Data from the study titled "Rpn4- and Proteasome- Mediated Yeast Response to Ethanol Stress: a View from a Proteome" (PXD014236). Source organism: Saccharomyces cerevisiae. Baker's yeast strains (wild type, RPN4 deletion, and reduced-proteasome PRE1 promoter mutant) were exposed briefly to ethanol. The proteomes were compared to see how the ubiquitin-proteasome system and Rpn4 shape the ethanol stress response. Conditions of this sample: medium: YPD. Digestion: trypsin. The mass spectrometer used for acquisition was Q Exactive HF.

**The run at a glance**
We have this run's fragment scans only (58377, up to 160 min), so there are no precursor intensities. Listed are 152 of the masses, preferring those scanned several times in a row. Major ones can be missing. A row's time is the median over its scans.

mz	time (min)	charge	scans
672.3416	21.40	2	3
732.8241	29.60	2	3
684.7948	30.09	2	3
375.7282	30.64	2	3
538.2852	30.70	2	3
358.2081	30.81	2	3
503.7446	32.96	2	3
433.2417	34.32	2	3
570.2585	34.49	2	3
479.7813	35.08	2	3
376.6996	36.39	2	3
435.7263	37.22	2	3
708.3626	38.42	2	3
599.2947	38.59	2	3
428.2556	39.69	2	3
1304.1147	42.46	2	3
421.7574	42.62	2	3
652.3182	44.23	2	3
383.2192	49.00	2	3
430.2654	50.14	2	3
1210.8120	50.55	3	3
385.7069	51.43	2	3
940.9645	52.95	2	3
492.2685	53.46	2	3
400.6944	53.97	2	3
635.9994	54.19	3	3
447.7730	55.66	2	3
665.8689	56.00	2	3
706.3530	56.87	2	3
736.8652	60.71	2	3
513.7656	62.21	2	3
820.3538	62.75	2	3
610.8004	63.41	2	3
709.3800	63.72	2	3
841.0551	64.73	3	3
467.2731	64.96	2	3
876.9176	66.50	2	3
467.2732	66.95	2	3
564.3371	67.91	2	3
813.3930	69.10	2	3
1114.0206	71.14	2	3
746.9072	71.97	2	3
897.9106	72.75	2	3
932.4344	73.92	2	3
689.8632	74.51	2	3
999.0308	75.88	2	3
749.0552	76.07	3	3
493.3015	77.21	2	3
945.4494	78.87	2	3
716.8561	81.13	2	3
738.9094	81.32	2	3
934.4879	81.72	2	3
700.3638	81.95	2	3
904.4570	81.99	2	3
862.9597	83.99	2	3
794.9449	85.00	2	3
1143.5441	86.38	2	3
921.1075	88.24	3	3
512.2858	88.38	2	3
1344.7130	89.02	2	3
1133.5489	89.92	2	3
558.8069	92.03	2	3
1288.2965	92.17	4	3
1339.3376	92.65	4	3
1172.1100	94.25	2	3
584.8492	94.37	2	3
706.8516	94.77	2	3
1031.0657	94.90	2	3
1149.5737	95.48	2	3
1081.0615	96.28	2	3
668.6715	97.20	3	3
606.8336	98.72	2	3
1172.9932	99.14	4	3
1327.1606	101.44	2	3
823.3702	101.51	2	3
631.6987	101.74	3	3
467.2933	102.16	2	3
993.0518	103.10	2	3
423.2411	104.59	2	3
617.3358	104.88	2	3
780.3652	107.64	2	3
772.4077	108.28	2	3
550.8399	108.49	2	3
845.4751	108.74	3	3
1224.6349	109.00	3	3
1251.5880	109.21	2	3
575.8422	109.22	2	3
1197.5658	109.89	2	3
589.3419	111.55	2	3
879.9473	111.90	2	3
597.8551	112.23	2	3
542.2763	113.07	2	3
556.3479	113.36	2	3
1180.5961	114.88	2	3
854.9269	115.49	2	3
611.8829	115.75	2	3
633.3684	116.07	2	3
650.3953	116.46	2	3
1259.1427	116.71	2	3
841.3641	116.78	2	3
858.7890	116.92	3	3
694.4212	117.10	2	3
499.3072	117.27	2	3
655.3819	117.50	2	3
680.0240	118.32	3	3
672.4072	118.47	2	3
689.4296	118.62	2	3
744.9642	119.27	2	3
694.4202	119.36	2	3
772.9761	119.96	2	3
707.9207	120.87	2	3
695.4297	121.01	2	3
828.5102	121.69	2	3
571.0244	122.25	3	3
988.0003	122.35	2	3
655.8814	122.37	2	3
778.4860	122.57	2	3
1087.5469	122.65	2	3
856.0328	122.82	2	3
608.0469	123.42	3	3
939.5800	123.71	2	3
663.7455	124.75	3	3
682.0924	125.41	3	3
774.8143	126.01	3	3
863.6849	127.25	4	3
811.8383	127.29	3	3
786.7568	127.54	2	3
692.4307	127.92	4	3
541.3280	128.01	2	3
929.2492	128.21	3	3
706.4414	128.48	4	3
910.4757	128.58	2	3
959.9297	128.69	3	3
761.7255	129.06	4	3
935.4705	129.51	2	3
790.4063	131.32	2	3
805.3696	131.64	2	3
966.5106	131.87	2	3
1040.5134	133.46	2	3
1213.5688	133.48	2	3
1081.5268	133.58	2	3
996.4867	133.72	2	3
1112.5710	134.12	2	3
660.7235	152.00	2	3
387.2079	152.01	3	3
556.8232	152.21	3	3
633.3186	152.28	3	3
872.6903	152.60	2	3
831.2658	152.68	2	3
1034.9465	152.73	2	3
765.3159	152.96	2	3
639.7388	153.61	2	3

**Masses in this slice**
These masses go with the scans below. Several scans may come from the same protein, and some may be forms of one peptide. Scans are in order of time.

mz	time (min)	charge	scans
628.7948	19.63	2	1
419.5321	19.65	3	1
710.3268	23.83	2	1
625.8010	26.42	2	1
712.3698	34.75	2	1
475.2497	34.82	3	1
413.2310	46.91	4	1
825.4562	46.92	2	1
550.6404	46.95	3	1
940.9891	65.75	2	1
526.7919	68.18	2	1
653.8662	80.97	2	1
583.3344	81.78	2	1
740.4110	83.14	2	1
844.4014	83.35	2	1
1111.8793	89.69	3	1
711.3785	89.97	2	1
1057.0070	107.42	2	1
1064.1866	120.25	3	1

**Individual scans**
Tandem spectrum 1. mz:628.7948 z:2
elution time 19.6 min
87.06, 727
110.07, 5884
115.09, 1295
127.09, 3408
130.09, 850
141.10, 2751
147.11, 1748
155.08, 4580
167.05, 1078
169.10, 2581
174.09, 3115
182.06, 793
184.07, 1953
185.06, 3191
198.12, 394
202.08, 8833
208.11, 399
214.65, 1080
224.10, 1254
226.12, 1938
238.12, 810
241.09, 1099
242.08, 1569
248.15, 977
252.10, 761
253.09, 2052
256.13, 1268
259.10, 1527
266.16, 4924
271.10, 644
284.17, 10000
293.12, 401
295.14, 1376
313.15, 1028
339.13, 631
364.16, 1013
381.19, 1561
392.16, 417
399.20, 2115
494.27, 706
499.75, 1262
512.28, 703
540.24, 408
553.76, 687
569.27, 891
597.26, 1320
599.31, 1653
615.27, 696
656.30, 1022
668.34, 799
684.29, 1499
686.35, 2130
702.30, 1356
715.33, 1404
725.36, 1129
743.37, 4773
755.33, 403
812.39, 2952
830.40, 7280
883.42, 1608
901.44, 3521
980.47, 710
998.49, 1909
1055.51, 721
Leading candidate: NSGPASGSSLDHK
Probability: 99%
Source protein: Protein APA1 (APA1, P16550)
Explained peaks: a1+ 87.06, immonium H 110.07, internal GP-CO 127.09, y1-NH3+ 130.09, internal PA-CO 141.10, y1+ 147.11, internal GP 155.08, internal PA 169.10, a2+ 174.09, b2-H2O+ 184.07, b2-NH3+ 185.06, b2+ 202.08, internal GPA 226.12, internal PAS-H2O 238.12, b3-H2O+ 241.09, b3-NH3+ 242.08, internal DH 253.09, internal PAS 256.13, b3+ 259.10, y2-H2O+ 266.16, y2+ 284.17, internal SGPA 313.15, b4-NH3+ 339.13, y3-H2O+ 381.19, y3+ 399.20, y4-H2O+ 494.27, y10++ 499.75, y4+ 512.28, y5+ 599.31, y6-H2O+ 668.34, y6+ 686.35, y7-H2O+ 725.36, y7+ 743.37, y8-H2O+ 812.39, y8+ 830.40, y9-H2O+ 883.42, y9+ 901.44, y10-H2O+ 980.47, y10+ 998.49, y11+ 1055.51

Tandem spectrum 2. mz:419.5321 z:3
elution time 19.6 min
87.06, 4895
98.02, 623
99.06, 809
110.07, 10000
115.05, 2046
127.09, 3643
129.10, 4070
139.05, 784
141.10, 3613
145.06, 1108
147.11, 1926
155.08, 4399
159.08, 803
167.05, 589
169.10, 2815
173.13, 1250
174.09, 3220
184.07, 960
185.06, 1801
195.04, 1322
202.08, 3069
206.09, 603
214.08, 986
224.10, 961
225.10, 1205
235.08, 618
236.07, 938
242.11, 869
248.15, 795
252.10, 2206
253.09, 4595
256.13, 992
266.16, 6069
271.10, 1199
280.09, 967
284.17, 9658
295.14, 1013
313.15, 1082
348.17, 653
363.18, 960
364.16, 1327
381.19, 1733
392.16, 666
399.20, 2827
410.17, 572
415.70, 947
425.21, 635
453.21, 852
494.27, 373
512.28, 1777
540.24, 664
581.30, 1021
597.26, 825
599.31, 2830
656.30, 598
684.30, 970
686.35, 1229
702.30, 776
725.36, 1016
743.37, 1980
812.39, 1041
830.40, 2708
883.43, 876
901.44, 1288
The same neutral mass as scan 1, at another charge and at about the same time. Recurring here: that scan's y2+, y3+, y4+, y5+, y6+, y7+, y8+ and y9+.
Leading candidate: NSGPASGSSLDHK
Probability: 99%
Source protein: Protein APA1 (APA1, P16550)
Explained peaks: a1+ 87.06, immonium H 110.07, internal GP-CO 127.09, y1-H2O+ 129.10, internal PA-CO 141.10, internal SG 145.06, y1+ 147.11, internal GP 155.08, internal AS 159.08, internal PA 169.10, a2+ 174.09, b2-H2O+ 184.07, b2-NH3+ 185.06, b2+ 202.08, internal SGP-H2O 224.10, internal DH-CO 225.10, internal SGP 242.11, internal DH 253.09, internal PAS 256.13, y2-H2O+ 266.16, y2+ 284.17, internal SGPA 313.15, y7-H2O++ 363.18, y3-H2O+ 381.19, y3+ 399.20, b5-NH3+ 410.17, y8++ 415.70, internal SLDH 453.21, y4-H2O+ 494.27, y4+ 512.28, y5-H2O+ 581.30, y5+ 599.31, y6+ 686.35, y7-H2O+ 725.36, y7+ 743.37, y8-H2O+ 812.39, y8+ 830.40, y9-H2O+ 883.43, y9+ 901.44

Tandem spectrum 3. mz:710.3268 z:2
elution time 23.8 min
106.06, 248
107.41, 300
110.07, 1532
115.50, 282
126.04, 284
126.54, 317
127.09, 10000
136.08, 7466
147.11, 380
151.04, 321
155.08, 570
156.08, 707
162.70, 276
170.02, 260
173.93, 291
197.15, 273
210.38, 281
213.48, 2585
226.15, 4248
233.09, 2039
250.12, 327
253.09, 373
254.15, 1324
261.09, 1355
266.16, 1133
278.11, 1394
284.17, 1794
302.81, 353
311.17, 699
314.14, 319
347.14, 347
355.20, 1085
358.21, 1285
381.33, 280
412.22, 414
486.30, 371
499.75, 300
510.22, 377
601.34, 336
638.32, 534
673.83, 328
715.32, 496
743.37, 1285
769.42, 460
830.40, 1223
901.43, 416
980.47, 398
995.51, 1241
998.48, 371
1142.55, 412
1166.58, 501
Against scan 1, the neutral mass is about 163.06 Da heavier. Recurring here: scan 1's y1+, y2+, y7+, y8+, y9+, y10+ and y10++.
Leading candidate: YNSGPASGSSLDHK
Probability: 99%
Source protein: Protein APA1 (APA1, P16550)
Explained peaks: immonium H 110.07, immonium Y 136.08, y1+ 147.11, a2+ 250.12, b2-NH3+ 261.09, y2-H2O+ 266.16, b2+ 278.11, y2+ 284.17, b3-H2O+ 347.14, y10++ 499.75, y7+ 743.37, y8+ 830.40, y9+ 901.43, y10-H2O+ 980.47, y10+ 998.48, y12+ 1142.55

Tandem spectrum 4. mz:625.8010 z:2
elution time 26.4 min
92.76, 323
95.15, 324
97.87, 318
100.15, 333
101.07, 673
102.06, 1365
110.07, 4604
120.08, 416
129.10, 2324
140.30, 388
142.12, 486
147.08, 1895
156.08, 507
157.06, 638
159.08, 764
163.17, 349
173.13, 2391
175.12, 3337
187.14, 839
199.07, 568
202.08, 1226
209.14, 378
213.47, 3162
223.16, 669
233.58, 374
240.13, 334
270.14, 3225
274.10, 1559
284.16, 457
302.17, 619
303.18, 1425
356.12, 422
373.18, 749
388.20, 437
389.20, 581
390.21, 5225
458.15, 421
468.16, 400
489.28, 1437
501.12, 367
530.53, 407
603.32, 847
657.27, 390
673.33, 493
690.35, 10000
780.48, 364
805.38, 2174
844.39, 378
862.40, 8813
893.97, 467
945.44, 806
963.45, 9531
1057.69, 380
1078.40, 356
Leading candidate: SSITGDSNVSQR
Probability: 99%
Source protein: Hsp90 co-chaperone HCH1 (HCH1, P53834)
Explained peaks: immonium Q 101.07, a2+ 147.08, b2-H2O+ 157.06, internal TG 159.08, y1+ 175.12, internal SN 202.08, b3-H2O+ 270.14, internal TGD 274.10, internal SIT-H2O 284.16, internal SIT 302.17, y2+ 303.18, y3-NH3+ 373.18, b4+ 389.20, y3+ 390.21, y4+ 489.28, y5+ 603.32, y6-NH3+ 673.33, y6+ 690.35, y7+ 805.38, y8-H2O+ 844.39, y8+ 862.40, y9-H2O+ 945.44, y9+ 963.45

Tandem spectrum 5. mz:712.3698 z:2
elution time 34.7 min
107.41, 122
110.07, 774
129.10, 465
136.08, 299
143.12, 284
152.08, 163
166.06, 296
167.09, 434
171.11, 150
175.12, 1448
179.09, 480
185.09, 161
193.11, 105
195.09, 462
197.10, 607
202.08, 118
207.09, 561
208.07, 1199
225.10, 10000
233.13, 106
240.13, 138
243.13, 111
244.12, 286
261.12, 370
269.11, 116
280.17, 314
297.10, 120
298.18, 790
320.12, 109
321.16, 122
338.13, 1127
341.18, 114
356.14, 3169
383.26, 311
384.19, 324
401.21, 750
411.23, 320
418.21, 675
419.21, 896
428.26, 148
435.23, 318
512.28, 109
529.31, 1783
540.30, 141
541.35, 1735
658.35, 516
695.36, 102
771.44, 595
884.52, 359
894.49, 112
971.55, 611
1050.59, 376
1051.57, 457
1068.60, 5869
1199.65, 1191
Leading candidate: SHMPSLIEKPER
Probability: 99%
Source protein: Protein APA1 (APA1, P16550)
Explained peaks: immonium H 110.07, y1+ 175.12, internal PS 185.09, a2+ 197.10, b2-H2O+ 207.09, b2+ 225.10, internal IE 243.13, internal HM 269.11, internal PSL-H2O 280.17, internal PSL 298.18, b3-H2O+ 338.13, b3+ 356.14, y3-NH3+ 384.19, y3+ 401.21, y4-NH3+ 512.28, y4+ 529.31, internal PSLIE 540.30, y5+ 658.35, y6+ 771.44, y7+ 884.52, y8+ 971.55, y9-H2O+ 1050.59, y9-NH3+ 1051.57, y9+ 1068.60, y10+ 1199.65

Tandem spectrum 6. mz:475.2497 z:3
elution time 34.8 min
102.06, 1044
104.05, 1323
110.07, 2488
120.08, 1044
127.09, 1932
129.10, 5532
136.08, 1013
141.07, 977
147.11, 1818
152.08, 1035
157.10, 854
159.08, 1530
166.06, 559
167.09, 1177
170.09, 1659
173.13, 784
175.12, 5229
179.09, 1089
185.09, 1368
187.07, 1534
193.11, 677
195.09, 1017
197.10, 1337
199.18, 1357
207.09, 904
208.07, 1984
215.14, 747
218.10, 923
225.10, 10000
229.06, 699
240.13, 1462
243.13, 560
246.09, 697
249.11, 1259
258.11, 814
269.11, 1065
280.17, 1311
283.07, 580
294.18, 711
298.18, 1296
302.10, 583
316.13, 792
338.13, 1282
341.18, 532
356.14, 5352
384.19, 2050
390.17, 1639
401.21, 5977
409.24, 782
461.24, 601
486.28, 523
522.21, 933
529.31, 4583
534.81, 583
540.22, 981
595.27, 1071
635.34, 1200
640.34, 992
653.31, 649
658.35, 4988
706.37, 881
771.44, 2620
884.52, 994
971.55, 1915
The same neutral mass as scan 5, at another charge and at about the same time. Shared peaks include scan 5's b3+, y1+, y3+, y4+, y5+, y6+, y7+ and y8+.
Leading candidate: SHMPSLIEKPER
Probability: 99%
Source protein: Protein APA1 (APA1, P16550)
Explained peaks: immonium E 102.06, immonium M 104.05, immonium H 110.07, internal PS-CO 157.10, y1+ 175.12, internal PS 185.09, a2+ 197.10, b2-H2O+ 207.09, internal IE-CO 215.14, b4-H2O++ 218.10, b2+ 225.10, internal IE 243.13, internal HM 269.11, internal PSL-H2O 280.17, internal PSL 298.18, internal MPS 316.13, b3-H2O+ 338.13, b3+ 356.14, y3-NH3+ 384.19, y3+ 401.21, y8++ 486.28, b5-H2O+ 522.21, y4+ 529.31, y9++ 534.81, b5+ 540.22, y5-H2O+ 640.34, b6+ 653.31, y5+ 658.35, y6+ 771.44, y7+ 884.52, y8+ 971.55

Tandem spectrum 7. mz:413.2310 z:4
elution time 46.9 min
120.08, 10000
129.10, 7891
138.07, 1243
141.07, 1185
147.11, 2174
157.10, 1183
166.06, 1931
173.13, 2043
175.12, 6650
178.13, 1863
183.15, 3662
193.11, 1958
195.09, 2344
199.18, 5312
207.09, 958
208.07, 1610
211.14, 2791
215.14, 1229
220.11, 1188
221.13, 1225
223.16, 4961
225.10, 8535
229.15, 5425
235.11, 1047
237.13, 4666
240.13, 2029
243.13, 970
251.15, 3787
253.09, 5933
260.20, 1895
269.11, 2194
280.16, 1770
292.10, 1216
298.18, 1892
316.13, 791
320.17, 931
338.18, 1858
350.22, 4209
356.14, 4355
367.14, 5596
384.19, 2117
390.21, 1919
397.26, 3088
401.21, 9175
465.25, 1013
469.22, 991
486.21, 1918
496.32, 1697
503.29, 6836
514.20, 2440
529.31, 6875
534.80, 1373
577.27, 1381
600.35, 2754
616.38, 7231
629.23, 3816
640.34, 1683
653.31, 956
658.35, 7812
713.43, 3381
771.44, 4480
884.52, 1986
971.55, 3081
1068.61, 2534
Relative to scan 6, the neutral mass is about 226.17 Da heavier. Recurring here: scan 6's y1+, y3+, y4+, y5+, y6+, y7+, y8+ and y9++.
Leading candidate: LISHMPSLIEKPER
Probability: 99%
Source protein: Protein APA1 (APA1, P16550)
Explained peaks: y1+ 175.12, a2+ 199.18, internal PSL-H2O 280.16, internal PSL 298.18, internal MPS 316.13, internal ISH-H2O 320.17, internal ISH 338.18, internal SHM 356.14, y3-NH3+ 384.19, y3+ 401.21, internal ISHM 469.22, y4+ 529.31, y9++ 534.80, y5-H2O+ 640.34, y5+ 658.35, y6+ 771.44, y7+ 884.52, y8+ 971.55, y9+ 1068.61

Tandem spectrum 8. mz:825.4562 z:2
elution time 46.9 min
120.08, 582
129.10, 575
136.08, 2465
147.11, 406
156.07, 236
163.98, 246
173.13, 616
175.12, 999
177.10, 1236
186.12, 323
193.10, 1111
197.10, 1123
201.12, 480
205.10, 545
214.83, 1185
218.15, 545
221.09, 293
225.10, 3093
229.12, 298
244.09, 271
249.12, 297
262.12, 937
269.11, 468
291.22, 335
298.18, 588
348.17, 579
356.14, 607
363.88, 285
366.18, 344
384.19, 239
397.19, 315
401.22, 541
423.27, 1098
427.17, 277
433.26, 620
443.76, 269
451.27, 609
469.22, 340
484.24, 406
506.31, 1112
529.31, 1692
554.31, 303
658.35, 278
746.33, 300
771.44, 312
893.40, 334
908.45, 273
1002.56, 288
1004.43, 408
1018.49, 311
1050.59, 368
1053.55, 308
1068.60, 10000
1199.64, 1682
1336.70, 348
The same neutral mass as scan 7, in a different charge state and at about the same time. Shared peaks include scan 7's y1+, y3+, y4+, y5+, y6+ and y9+.
Leading candidate: LISHMPSLIEKPER
Probability: 99%
Source protein: Protein APA1 (APA1, P16550)
Explained peaks: internal IS-CO 173.13, y1+ 175.12, internal SH-CO 197.10, internal IS 201.12, internal SH 225.10, internal HM 269.11, internal PSL 298.18, internal SHM 356.14, y3-NH3+ 384.19, y3+ 401.22, a4+ 423.27, b4-H2O+ 433.26, b4+ 451.27, internal ISHM 469.22, internal EKPE 484.24, y4+ 529.31, y5+ 658.35, y6+ 771.44, y9-H2O+ 1050.59, y9+ 1068.60, y10+ 1199.64, y11+ 1336.70

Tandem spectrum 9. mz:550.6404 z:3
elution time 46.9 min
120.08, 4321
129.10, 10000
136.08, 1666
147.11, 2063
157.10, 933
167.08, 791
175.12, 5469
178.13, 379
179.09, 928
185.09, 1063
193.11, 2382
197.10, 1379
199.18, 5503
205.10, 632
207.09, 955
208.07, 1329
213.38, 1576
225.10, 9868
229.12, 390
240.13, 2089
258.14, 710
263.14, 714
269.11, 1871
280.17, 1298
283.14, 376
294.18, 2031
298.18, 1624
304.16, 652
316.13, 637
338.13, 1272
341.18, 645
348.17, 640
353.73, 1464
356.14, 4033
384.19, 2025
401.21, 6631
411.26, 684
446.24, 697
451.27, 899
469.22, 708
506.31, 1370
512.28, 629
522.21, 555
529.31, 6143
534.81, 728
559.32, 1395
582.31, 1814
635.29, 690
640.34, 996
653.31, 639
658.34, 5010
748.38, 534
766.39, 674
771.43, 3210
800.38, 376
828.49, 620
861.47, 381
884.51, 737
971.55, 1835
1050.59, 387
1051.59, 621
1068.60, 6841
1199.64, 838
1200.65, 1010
Same neutral mass as scan 8, at another charge and at about the same time. Shared peaks include scan 8's b4+, y1+, y3+, y4+, y6+, y9+ and y10+.
Leading candidate: LISHMPSLIEKPER
Probability: 99%
Source protein: Protein APA1 (APA1, P16550)
Explained peaks: internal PS-CO 157.10, internal PS-H2O 167.08, y1+ 175.12, internal PS 185.09, internal SH-CO 197.10, a2+ 199.18, internal SH-H2O 207.09, internal SH 225.10, internal EK-H2O 240.13, internal EK 258.14, internal HM 269.11, internal PSL-H2O 280.17, internal PSL 298.18, y2+ 304.16, internal MPS 316.13, internal SHM-H2O 338.13, internal SHM 356.14, y3-NH3+ 384.19, y3+ 401.21, internal PSLI 411.26, y11+++ 446.24, b4+ 451.27, internal ISHM 469.22, y4-NH3+ 512.28, y4+ 529.31, y9++ 534.81, b5+ 582.31, y5-H2O+ 640.34, b7-H2O+ 748.38, b7+ 766.39, y6+ 771.43, b8-H2O+ 861.47, y7+ 884.51, y8+ 971.55, y9-H2O+ 1050.59, y9+ 1068.60, y10+ 1199.64, y10+ isotope 1200.65

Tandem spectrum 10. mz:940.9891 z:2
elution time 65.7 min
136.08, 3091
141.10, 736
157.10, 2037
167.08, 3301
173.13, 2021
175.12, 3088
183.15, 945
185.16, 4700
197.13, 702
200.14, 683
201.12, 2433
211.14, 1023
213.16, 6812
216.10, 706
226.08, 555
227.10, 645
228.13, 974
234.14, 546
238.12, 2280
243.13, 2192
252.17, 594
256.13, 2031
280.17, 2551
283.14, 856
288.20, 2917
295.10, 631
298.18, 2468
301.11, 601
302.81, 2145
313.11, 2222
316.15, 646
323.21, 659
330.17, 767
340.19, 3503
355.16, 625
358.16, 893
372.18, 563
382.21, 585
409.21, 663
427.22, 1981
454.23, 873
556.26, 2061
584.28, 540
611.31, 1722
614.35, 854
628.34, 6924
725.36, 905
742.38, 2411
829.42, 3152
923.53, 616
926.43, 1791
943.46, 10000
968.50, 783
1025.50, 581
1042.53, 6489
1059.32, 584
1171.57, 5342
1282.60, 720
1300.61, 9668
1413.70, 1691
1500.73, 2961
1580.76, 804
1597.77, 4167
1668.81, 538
Leading candidate: LVAPSIEEVNSNPNELR
Probability: 99%
Source protein: Protein AIR2 (AIR2, Q12476)
Explained peaks: internal SI-CO 173.13, y1+ 175.12, a2+ 185.16, internal SI 201.12, b2+ 213.16, internal APS-H2O 238.12, internal IE 243.13, internal APS 256.13, internal PSI-H2O 280.17, y2+ 288.20, internal PSI 298.18, internal SIE 330.17, internal EEV 358.16, internal IEE 372.18, internal PSIE 427.22, internal PNEL 454.23, internal PSIEE 556.26, y5-NH3+ 611.31, y5+ 628.34, y6-NH3+ 725.36, y6+ 742.38, y7+ 829.42, y8-NH3+ 926.43, y8+ 943.46, y9-NH3+ 1025.50, y9+ 1042.53, y10+ 1171.57, y11-H2O+ 1282.60, y11+ 1300.61, y12+ 1413.70, y13+ 1500.73, y14-NH3+ 1580.76, y14+ 1597.77, y15+ 1668.81

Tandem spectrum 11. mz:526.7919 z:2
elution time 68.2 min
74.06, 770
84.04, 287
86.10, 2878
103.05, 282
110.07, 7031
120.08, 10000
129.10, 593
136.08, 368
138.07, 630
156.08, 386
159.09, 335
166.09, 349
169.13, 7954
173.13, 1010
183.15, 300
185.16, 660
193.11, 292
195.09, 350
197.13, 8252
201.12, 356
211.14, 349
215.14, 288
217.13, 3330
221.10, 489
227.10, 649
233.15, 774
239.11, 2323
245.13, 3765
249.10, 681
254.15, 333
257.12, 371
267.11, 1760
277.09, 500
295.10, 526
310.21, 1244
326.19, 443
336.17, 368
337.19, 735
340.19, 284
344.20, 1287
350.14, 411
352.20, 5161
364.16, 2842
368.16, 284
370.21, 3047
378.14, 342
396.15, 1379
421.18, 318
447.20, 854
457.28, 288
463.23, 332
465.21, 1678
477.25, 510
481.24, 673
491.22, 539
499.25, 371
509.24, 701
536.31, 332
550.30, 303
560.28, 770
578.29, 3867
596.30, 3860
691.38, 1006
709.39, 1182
Leading candidate: FPVIPEHTL
Probability: 99%
Source protein: Protein APA1 (APA1, P16550)
Explained peaks: immonium T 74.06, immonium E-H2O 84.04, immonium L/I 86.10, immonium H 110.07, immonium F 120.08, internal PV-CO 169.13, internal IP-CO 183.15, internal PV 197.13, internal IP 211.14, y2-H2O+ 215.14, a2+ 217.13, internal HT-H2O 221.10, internal PE 227.10, y2+ 233.15, internal HT 239.11, b2+ 245.13, internal EH-H2O 249.10, internal EH 267.11, internal PVI 310.21, b3-H2O+ 326.19, internal IPE 340.19, b3+ 344.20, internal EHT-H2O 350.14, y3-H2O+ 352.20, internal PEH 364.16, internal EHT 368.16, y3+ 370.21, b4+ 457.28, internal PEHT 465.21, internal IPEH 477.25, y4-H2O+ 481.24, y4+ 499.25, internal PVIPE 536.31, y5-H2O+ 578.29, y5+ 596.30, y6-H2O+ 691.38, y6+ 709.39

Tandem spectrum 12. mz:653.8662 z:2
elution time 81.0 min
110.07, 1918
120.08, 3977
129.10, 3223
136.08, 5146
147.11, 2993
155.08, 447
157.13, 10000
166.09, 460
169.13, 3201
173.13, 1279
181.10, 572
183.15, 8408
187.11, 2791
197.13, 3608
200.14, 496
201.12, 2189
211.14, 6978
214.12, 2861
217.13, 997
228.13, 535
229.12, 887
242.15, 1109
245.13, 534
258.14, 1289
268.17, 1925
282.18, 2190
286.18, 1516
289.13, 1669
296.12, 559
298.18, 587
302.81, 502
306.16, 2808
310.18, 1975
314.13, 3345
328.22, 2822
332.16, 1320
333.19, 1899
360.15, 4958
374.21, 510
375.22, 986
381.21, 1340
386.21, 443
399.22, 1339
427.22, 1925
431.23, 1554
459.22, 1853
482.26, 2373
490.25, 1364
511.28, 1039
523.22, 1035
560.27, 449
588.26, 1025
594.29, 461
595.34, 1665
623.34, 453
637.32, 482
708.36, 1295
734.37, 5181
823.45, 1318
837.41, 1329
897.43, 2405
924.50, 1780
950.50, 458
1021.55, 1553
Leading candidate: ALTPTDLLTAYK
Probability: 99%
Source protein: Protein APA1 (APA1, P16550)
Explained peaks: y1-H2O+ 129.10, immonium Y 136.08, y1+ 147.11, a2+ 157.13, b3-H2O+ 268.17, b3+ 286.18, internal PTD-H2O 296.12, y2+ 310.18, internal PTD 314.13, internal LLT 328.22, y3+ 381.21, internal PTDL 427.22, y4+ 482.26, y9++ 511.28, y5+ 595.34, y7+ 823.45, y8+ 924.50, y9+ 1021.55

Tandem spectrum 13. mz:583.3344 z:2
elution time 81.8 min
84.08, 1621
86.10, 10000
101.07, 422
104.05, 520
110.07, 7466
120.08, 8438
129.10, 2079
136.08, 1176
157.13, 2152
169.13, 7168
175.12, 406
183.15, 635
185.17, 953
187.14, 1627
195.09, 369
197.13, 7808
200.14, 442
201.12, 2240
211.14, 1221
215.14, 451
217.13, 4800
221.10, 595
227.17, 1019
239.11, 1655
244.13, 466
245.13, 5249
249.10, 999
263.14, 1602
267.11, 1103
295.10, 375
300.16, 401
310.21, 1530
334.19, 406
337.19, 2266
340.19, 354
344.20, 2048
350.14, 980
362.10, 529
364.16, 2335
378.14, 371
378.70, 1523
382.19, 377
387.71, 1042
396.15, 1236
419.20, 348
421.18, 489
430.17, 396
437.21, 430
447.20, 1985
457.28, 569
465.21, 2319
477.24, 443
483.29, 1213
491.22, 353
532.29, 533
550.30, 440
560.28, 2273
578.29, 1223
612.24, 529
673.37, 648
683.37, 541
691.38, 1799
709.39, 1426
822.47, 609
Leading candidate: FPVIPEHTLL
Probability: 40%
Source protein: Protein APA1 (APA1, P16550), if the peptide is right
Explained peaks: immonium L/I 86.10, immonium H 110.07, immonium F 120.08, internal PV-CO 169.13, internal IP-CO 183.15, internal TL-CO 187.14, internal PV 197.13, internal IP 211.14, internal TL 215.14, a2+ 217.13, internal HT-H2O 221.10, y2-H2O+ 227.17, internal HT 239.11, b2+ 245.13, internal EH-H2O 249.10, internal EH 267.11, internal PVI 310.21, internal IPE 340.19, b3+ 344.20, internal PEH 364.16, b4+ 457.28, internal PEHT 465.21, internal IPEH 477.24, y4+ 483.29, internal PEHTL 578.29, internal PVIPEH 673.37, b6+ 683.37, y6-H2O+ 691.38, y6+ 709.39, y7+ 822.47

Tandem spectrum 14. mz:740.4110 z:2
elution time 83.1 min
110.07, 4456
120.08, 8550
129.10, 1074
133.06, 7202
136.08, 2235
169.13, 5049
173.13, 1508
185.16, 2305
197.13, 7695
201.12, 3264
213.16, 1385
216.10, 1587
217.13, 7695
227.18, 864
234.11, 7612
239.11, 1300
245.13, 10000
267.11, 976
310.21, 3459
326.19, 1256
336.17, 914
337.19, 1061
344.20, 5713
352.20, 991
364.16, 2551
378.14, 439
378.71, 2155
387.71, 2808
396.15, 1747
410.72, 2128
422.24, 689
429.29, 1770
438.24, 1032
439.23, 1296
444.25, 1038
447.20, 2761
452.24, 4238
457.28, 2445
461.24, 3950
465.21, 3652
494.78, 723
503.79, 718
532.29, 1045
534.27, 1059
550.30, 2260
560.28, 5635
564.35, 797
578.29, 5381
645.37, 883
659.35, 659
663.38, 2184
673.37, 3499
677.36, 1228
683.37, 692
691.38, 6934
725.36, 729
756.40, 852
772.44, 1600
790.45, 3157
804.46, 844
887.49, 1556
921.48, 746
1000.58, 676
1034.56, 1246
Relative to scan 11, this peptide measures about 427.24 Da heavier. The peaks in common include that scan's b2+, b3+ and b4+.
Leading candidate: FPVIPEHTLLVTN
Probability: 99%
Source protein: Protein APA1 (APA1, P16550)
Explained peaks: immonium H 110.07, immonium F 120.08, y1+ 133.06, internal PV-CO 169.13, internal VT-CO 173.13, internal VI-CO 185.16, internal PV 197.13, internal VT 201.12, internal VI 213.16, y2-H2O+ 216.10, a2+ 217.13, internal LL 227.18, y2+ 234.11, internal HT 239.11, b2+ 245.13, internal EH 267.11, internal PVI 310.21, b3-H2O+ 326.19, b3+ 344.20, internal HTL 352.20, internal PEH 364.16, b7++ 410.72, a4+ 429.29, b8-H2O++ 452.24, b4+ 457.28, b8++ 461.24, internal PEHT 465.21, internal PEHTL 578.29, internal PVIPEH 673.37, b6+ 683.37, internal PEHTLL 691.38, b8+ 921.48, b9+ 1034.56

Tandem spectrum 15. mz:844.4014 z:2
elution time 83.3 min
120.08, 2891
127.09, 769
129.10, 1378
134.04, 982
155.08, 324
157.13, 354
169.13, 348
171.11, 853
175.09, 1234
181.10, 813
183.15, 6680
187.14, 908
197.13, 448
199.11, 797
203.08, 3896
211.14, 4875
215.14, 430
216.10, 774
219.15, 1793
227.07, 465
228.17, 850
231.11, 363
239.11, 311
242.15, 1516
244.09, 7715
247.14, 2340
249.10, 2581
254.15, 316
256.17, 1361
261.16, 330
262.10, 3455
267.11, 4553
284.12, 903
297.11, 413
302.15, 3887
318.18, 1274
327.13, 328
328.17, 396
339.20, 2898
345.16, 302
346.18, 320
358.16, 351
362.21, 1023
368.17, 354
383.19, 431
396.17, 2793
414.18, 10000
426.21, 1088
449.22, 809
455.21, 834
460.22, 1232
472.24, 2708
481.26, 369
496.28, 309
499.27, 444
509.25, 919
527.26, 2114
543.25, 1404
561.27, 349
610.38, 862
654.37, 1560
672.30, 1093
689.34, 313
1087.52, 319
Leading candidate: EHFLPTFNTEPLQD
Probability: 99%
Source protein: Protein APA1 (APA1, P16550)
Explained peaks: immonium F 120.08, y1+ 134.04, internal PT-CO 171.11, internal PT-H2O 181.10, internal LP-CO 183.15, internal PT 199.11, internal LP 211.14, internal NT 216.10, a2+ 239.11, internal LQ 242.15, y2-H2O+ 244.09, b2-H2O+ 249.10, internal FL 261.16, y2+ 262.10, b2+ 267.11, internal PTF-H2O 328.17, internal PLQ 339.20, internal PTF 346.18, y3-NH3+ 358.16, b3-H2O+ 396.17, b3+ 414.18, y4-NH3+ 455.21, internal PTFN 460.22, y4+ 472.24, a4+ 499.27, b4-H2O+ 509.25, b4+ 527.26, internal PTFNT 561.27, b9+ 1087.52

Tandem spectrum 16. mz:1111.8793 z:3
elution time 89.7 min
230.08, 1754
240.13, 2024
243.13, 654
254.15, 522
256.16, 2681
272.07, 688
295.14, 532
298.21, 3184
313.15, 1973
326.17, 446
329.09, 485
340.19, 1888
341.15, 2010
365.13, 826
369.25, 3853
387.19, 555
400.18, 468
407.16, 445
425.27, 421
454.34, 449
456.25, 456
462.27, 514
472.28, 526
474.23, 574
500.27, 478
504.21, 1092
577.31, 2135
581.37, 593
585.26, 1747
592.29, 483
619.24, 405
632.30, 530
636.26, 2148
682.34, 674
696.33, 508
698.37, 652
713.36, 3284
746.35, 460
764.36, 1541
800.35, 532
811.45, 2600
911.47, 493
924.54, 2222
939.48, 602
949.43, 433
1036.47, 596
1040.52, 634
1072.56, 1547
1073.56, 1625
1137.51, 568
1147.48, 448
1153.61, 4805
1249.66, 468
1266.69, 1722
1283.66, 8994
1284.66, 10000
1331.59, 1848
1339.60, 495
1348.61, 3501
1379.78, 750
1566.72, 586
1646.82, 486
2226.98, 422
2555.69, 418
Leading candidate: ITEKPELINDILLEC(+57.02)GFPNTSGQKPNEYN
Probability: 90%
Source protein: Protein APA1 (APA1, P16550)
Explained peaks: internal PNT-H2O 295.14, internal PNT 313.15, b3-H2O+ 326.17, internal PEL 340.19, internal PNE 341.15, internal C(+57.02)GF 365.13, internal PNTS 400.18, y3-H2O+ 407.16, internal TEKP 456.25, b4+ 472.28, internal PNEY 504.21, b10++ 577.31, internal PNTSGQ 585.26, y5-NH3+ 619.24, y5+ 636.26, internal PELIND 682.34, b6+ 698.37, y6+ 764.36, b7+ 811.45, b16-NH3++ 911.47, b8+ 924.54, y8+ 949.43, y9+ 1036.47, y10+ 1137.51, b10+ 1153.61, b11-NH3+ 1249.66, b11+ 1266.69, y12-NH3+ 1331.59, y12+ 1348.61, b12+ 1379.78

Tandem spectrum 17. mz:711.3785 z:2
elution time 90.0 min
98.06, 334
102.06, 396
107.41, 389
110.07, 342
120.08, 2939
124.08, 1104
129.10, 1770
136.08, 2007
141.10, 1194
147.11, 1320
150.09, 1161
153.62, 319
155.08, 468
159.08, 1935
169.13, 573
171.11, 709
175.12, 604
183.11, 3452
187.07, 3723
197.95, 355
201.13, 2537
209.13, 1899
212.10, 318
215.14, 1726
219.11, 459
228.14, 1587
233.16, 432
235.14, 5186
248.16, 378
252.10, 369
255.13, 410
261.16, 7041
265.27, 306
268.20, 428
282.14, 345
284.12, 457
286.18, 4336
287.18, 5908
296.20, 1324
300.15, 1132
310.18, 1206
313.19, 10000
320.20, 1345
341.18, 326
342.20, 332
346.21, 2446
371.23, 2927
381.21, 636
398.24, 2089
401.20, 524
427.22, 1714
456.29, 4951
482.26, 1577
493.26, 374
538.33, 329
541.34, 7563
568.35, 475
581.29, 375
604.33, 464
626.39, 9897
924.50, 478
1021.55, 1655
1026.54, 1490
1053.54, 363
Against scan 12, this peptide measures about 115.02 Da heavier. The peaks in common include that scan's y1+, y2+, y3+, y4+, y8+ and y9+. Shifted by that mass: that scan's b3+ to 401.20 (b4+ here).
Leading candidate: DALTPTDLLTAYK
Probability: 95%
Source protein: Protein APA1 (APA1, P16550)
Explained peaks: y1-H2O+ 129.10, immonium Y 136.08, y1+ 147.11, a2+ 159.08, b2+ 187.07, b3-H2O+ 282.14, b3+ 300.15, y2+ 310.18, y3+ 381.21, b4+ 401.20, y4+ 482.26, b6-H2O+ 581.29, y8+ 924.50, y9+ 1021.55

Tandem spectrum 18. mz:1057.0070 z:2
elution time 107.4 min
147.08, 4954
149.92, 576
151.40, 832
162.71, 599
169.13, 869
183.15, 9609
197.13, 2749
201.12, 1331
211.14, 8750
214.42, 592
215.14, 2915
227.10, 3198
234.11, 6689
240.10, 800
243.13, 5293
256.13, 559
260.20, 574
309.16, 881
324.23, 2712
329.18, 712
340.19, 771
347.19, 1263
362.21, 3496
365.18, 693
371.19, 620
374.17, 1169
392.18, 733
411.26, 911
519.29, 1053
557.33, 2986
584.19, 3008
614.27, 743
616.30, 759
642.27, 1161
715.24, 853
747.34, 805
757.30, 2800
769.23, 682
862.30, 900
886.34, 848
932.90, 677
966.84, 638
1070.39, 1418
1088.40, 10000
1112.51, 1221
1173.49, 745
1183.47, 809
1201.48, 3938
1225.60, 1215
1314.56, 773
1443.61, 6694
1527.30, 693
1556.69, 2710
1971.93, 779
Leading candidate: LEIPEFMHDESDIPILSQ
Probability: 90%
Source protein: Hsp90 co-chaperone HCH1 (HCH1, P53834)
Explained peaks: y1+ 147.08, a2+ 215.14, y2+ 234.11, b2+ 243.13, internal IPI 324.23, y3-H2O+ 329.18, internal EIP 340.19, y3+ 347.19, internal PEF 374.17, internal PILS 411.26, y5+ 557.33, internal PEFMH 642.27, internal PEFMHD 757.30, b9+ 1112.51, b12+ 1443.61, b13+ 1556.69

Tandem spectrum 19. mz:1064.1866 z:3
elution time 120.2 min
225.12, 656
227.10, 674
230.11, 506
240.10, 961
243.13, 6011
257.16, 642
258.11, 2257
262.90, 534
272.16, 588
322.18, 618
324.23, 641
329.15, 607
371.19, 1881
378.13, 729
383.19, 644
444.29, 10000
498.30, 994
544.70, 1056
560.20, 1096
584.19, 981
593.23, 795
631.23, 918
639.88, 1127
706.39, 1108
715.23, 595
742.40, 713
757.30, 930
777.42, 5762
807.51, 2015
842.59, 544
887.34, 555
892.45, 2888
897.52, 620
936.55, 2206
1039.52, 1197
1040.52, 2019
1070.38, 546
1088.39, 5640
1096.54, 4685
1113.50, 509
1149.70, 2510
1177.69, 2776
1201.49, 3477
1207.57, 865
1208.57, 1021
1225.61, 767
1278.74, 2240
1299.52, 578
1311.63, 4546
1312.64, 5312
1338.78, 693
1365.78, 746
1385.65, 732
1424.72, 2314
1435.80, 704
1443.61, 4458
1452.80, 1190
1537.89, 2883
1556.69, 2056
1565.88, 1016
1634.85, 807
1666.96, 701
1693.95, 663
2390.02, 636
Relative to scan 18, this peptide measures about 1077.54 Da heavier. Recurring here: that scan's b2+, b12+ and b13+. Moved by the same mass: that scan's y2+ to 1311.63 (y12+ here), y3+ to 1424.72 (y13+ here), y5+ to 1634.85 (y15+ here).
Leading candidate: LEIPEFMHDESDIPILSQGFDAFDGLVR
Probability: 90%
Source protein: Hsp90 co-chaperone HCH1 (HCH1, P53834)
Explained peaks: b2-H2O+ 225.12, internal PE 227.10, b2+ 243.13, y2-NH3+ 257.16, internal IPI 324.23, y4+ 444.29, y6+ 706.39, internal PEFMHD 757.30, y7+ 777.42, y8+ 892.45, y9+ 1039.52, y10+ 1096.54, b21++ 1207.57, y12+ 1311.63, y12+ isotope 1312.64, y13+ 1424.72, b12+ 1443.61, b13+ 1556.69, y15+ 1634.85

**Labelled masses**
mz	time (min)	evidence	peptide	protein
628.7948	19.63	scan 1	NSGPASGSSLDHK	APA1
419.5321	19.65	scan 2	NSGPASGSSLDHK	APA1
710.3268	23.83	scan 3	YNSGPASGSSLDHK	APA1
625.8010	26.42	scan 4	SSITGDSNVSQR	HCH1
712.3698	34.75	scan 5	SHMPSLIEKPER	APA1
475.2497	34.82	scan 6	SHMPSLIEKPER	APA1
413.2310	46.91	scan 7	LISHMPSLIEKPER	APA1
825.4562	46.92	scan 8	LISHMPSLIEKPER	APA1
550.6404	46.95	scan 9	LISHMPSLIEKPER	APA1
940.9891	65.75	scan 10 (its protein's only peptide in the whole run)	LVAPSIEEVNSNPNELR	AIR2 (rests on one peptide)
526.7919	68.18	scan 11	FPVIPEHTL	APA1
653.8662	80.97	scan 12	ALTPTDLLTAYK	APA1
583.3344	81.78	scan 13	FPVIPEHTLL (only a guess)	APA1, if the peptide is right
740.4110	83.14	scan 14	FPVIPEHTLLVTN	APA1
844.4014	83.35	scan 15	EHFLPTFNTEPLQD	APA1
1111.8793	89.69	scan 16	ITEKPELINDILLEC(+57.02)GFPNTSGQKPNEYN	APA1
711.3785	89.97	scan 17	DALTPTDLLTAYK	APA1
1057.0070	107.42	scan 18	LEIPEFMHDESDIPILSQ	HCH1
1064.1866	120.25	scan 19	LEIPEFMHDESDIPILSQGFDAFDGLVR	HCH1

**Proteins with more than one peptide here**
- Scans 1, 2, 3, 5, 6, 7, 8, 9, 11, 12, 14, 15, 16 and 17: 10 peptides of Protein APA1 (APA1, P16550). These scans cover residues 44-57, 95-107, 114-126, 144-157, 180-193 and 292-320 of its 321 residues. Scan 13 may belong here too.
- Scans 4, 18 and 19: 3 peptides of Hsp90 co-chaperone HCH1 (HCH1, P53834). These scans cover residues 48-59 and 98-125 of its 153 residues.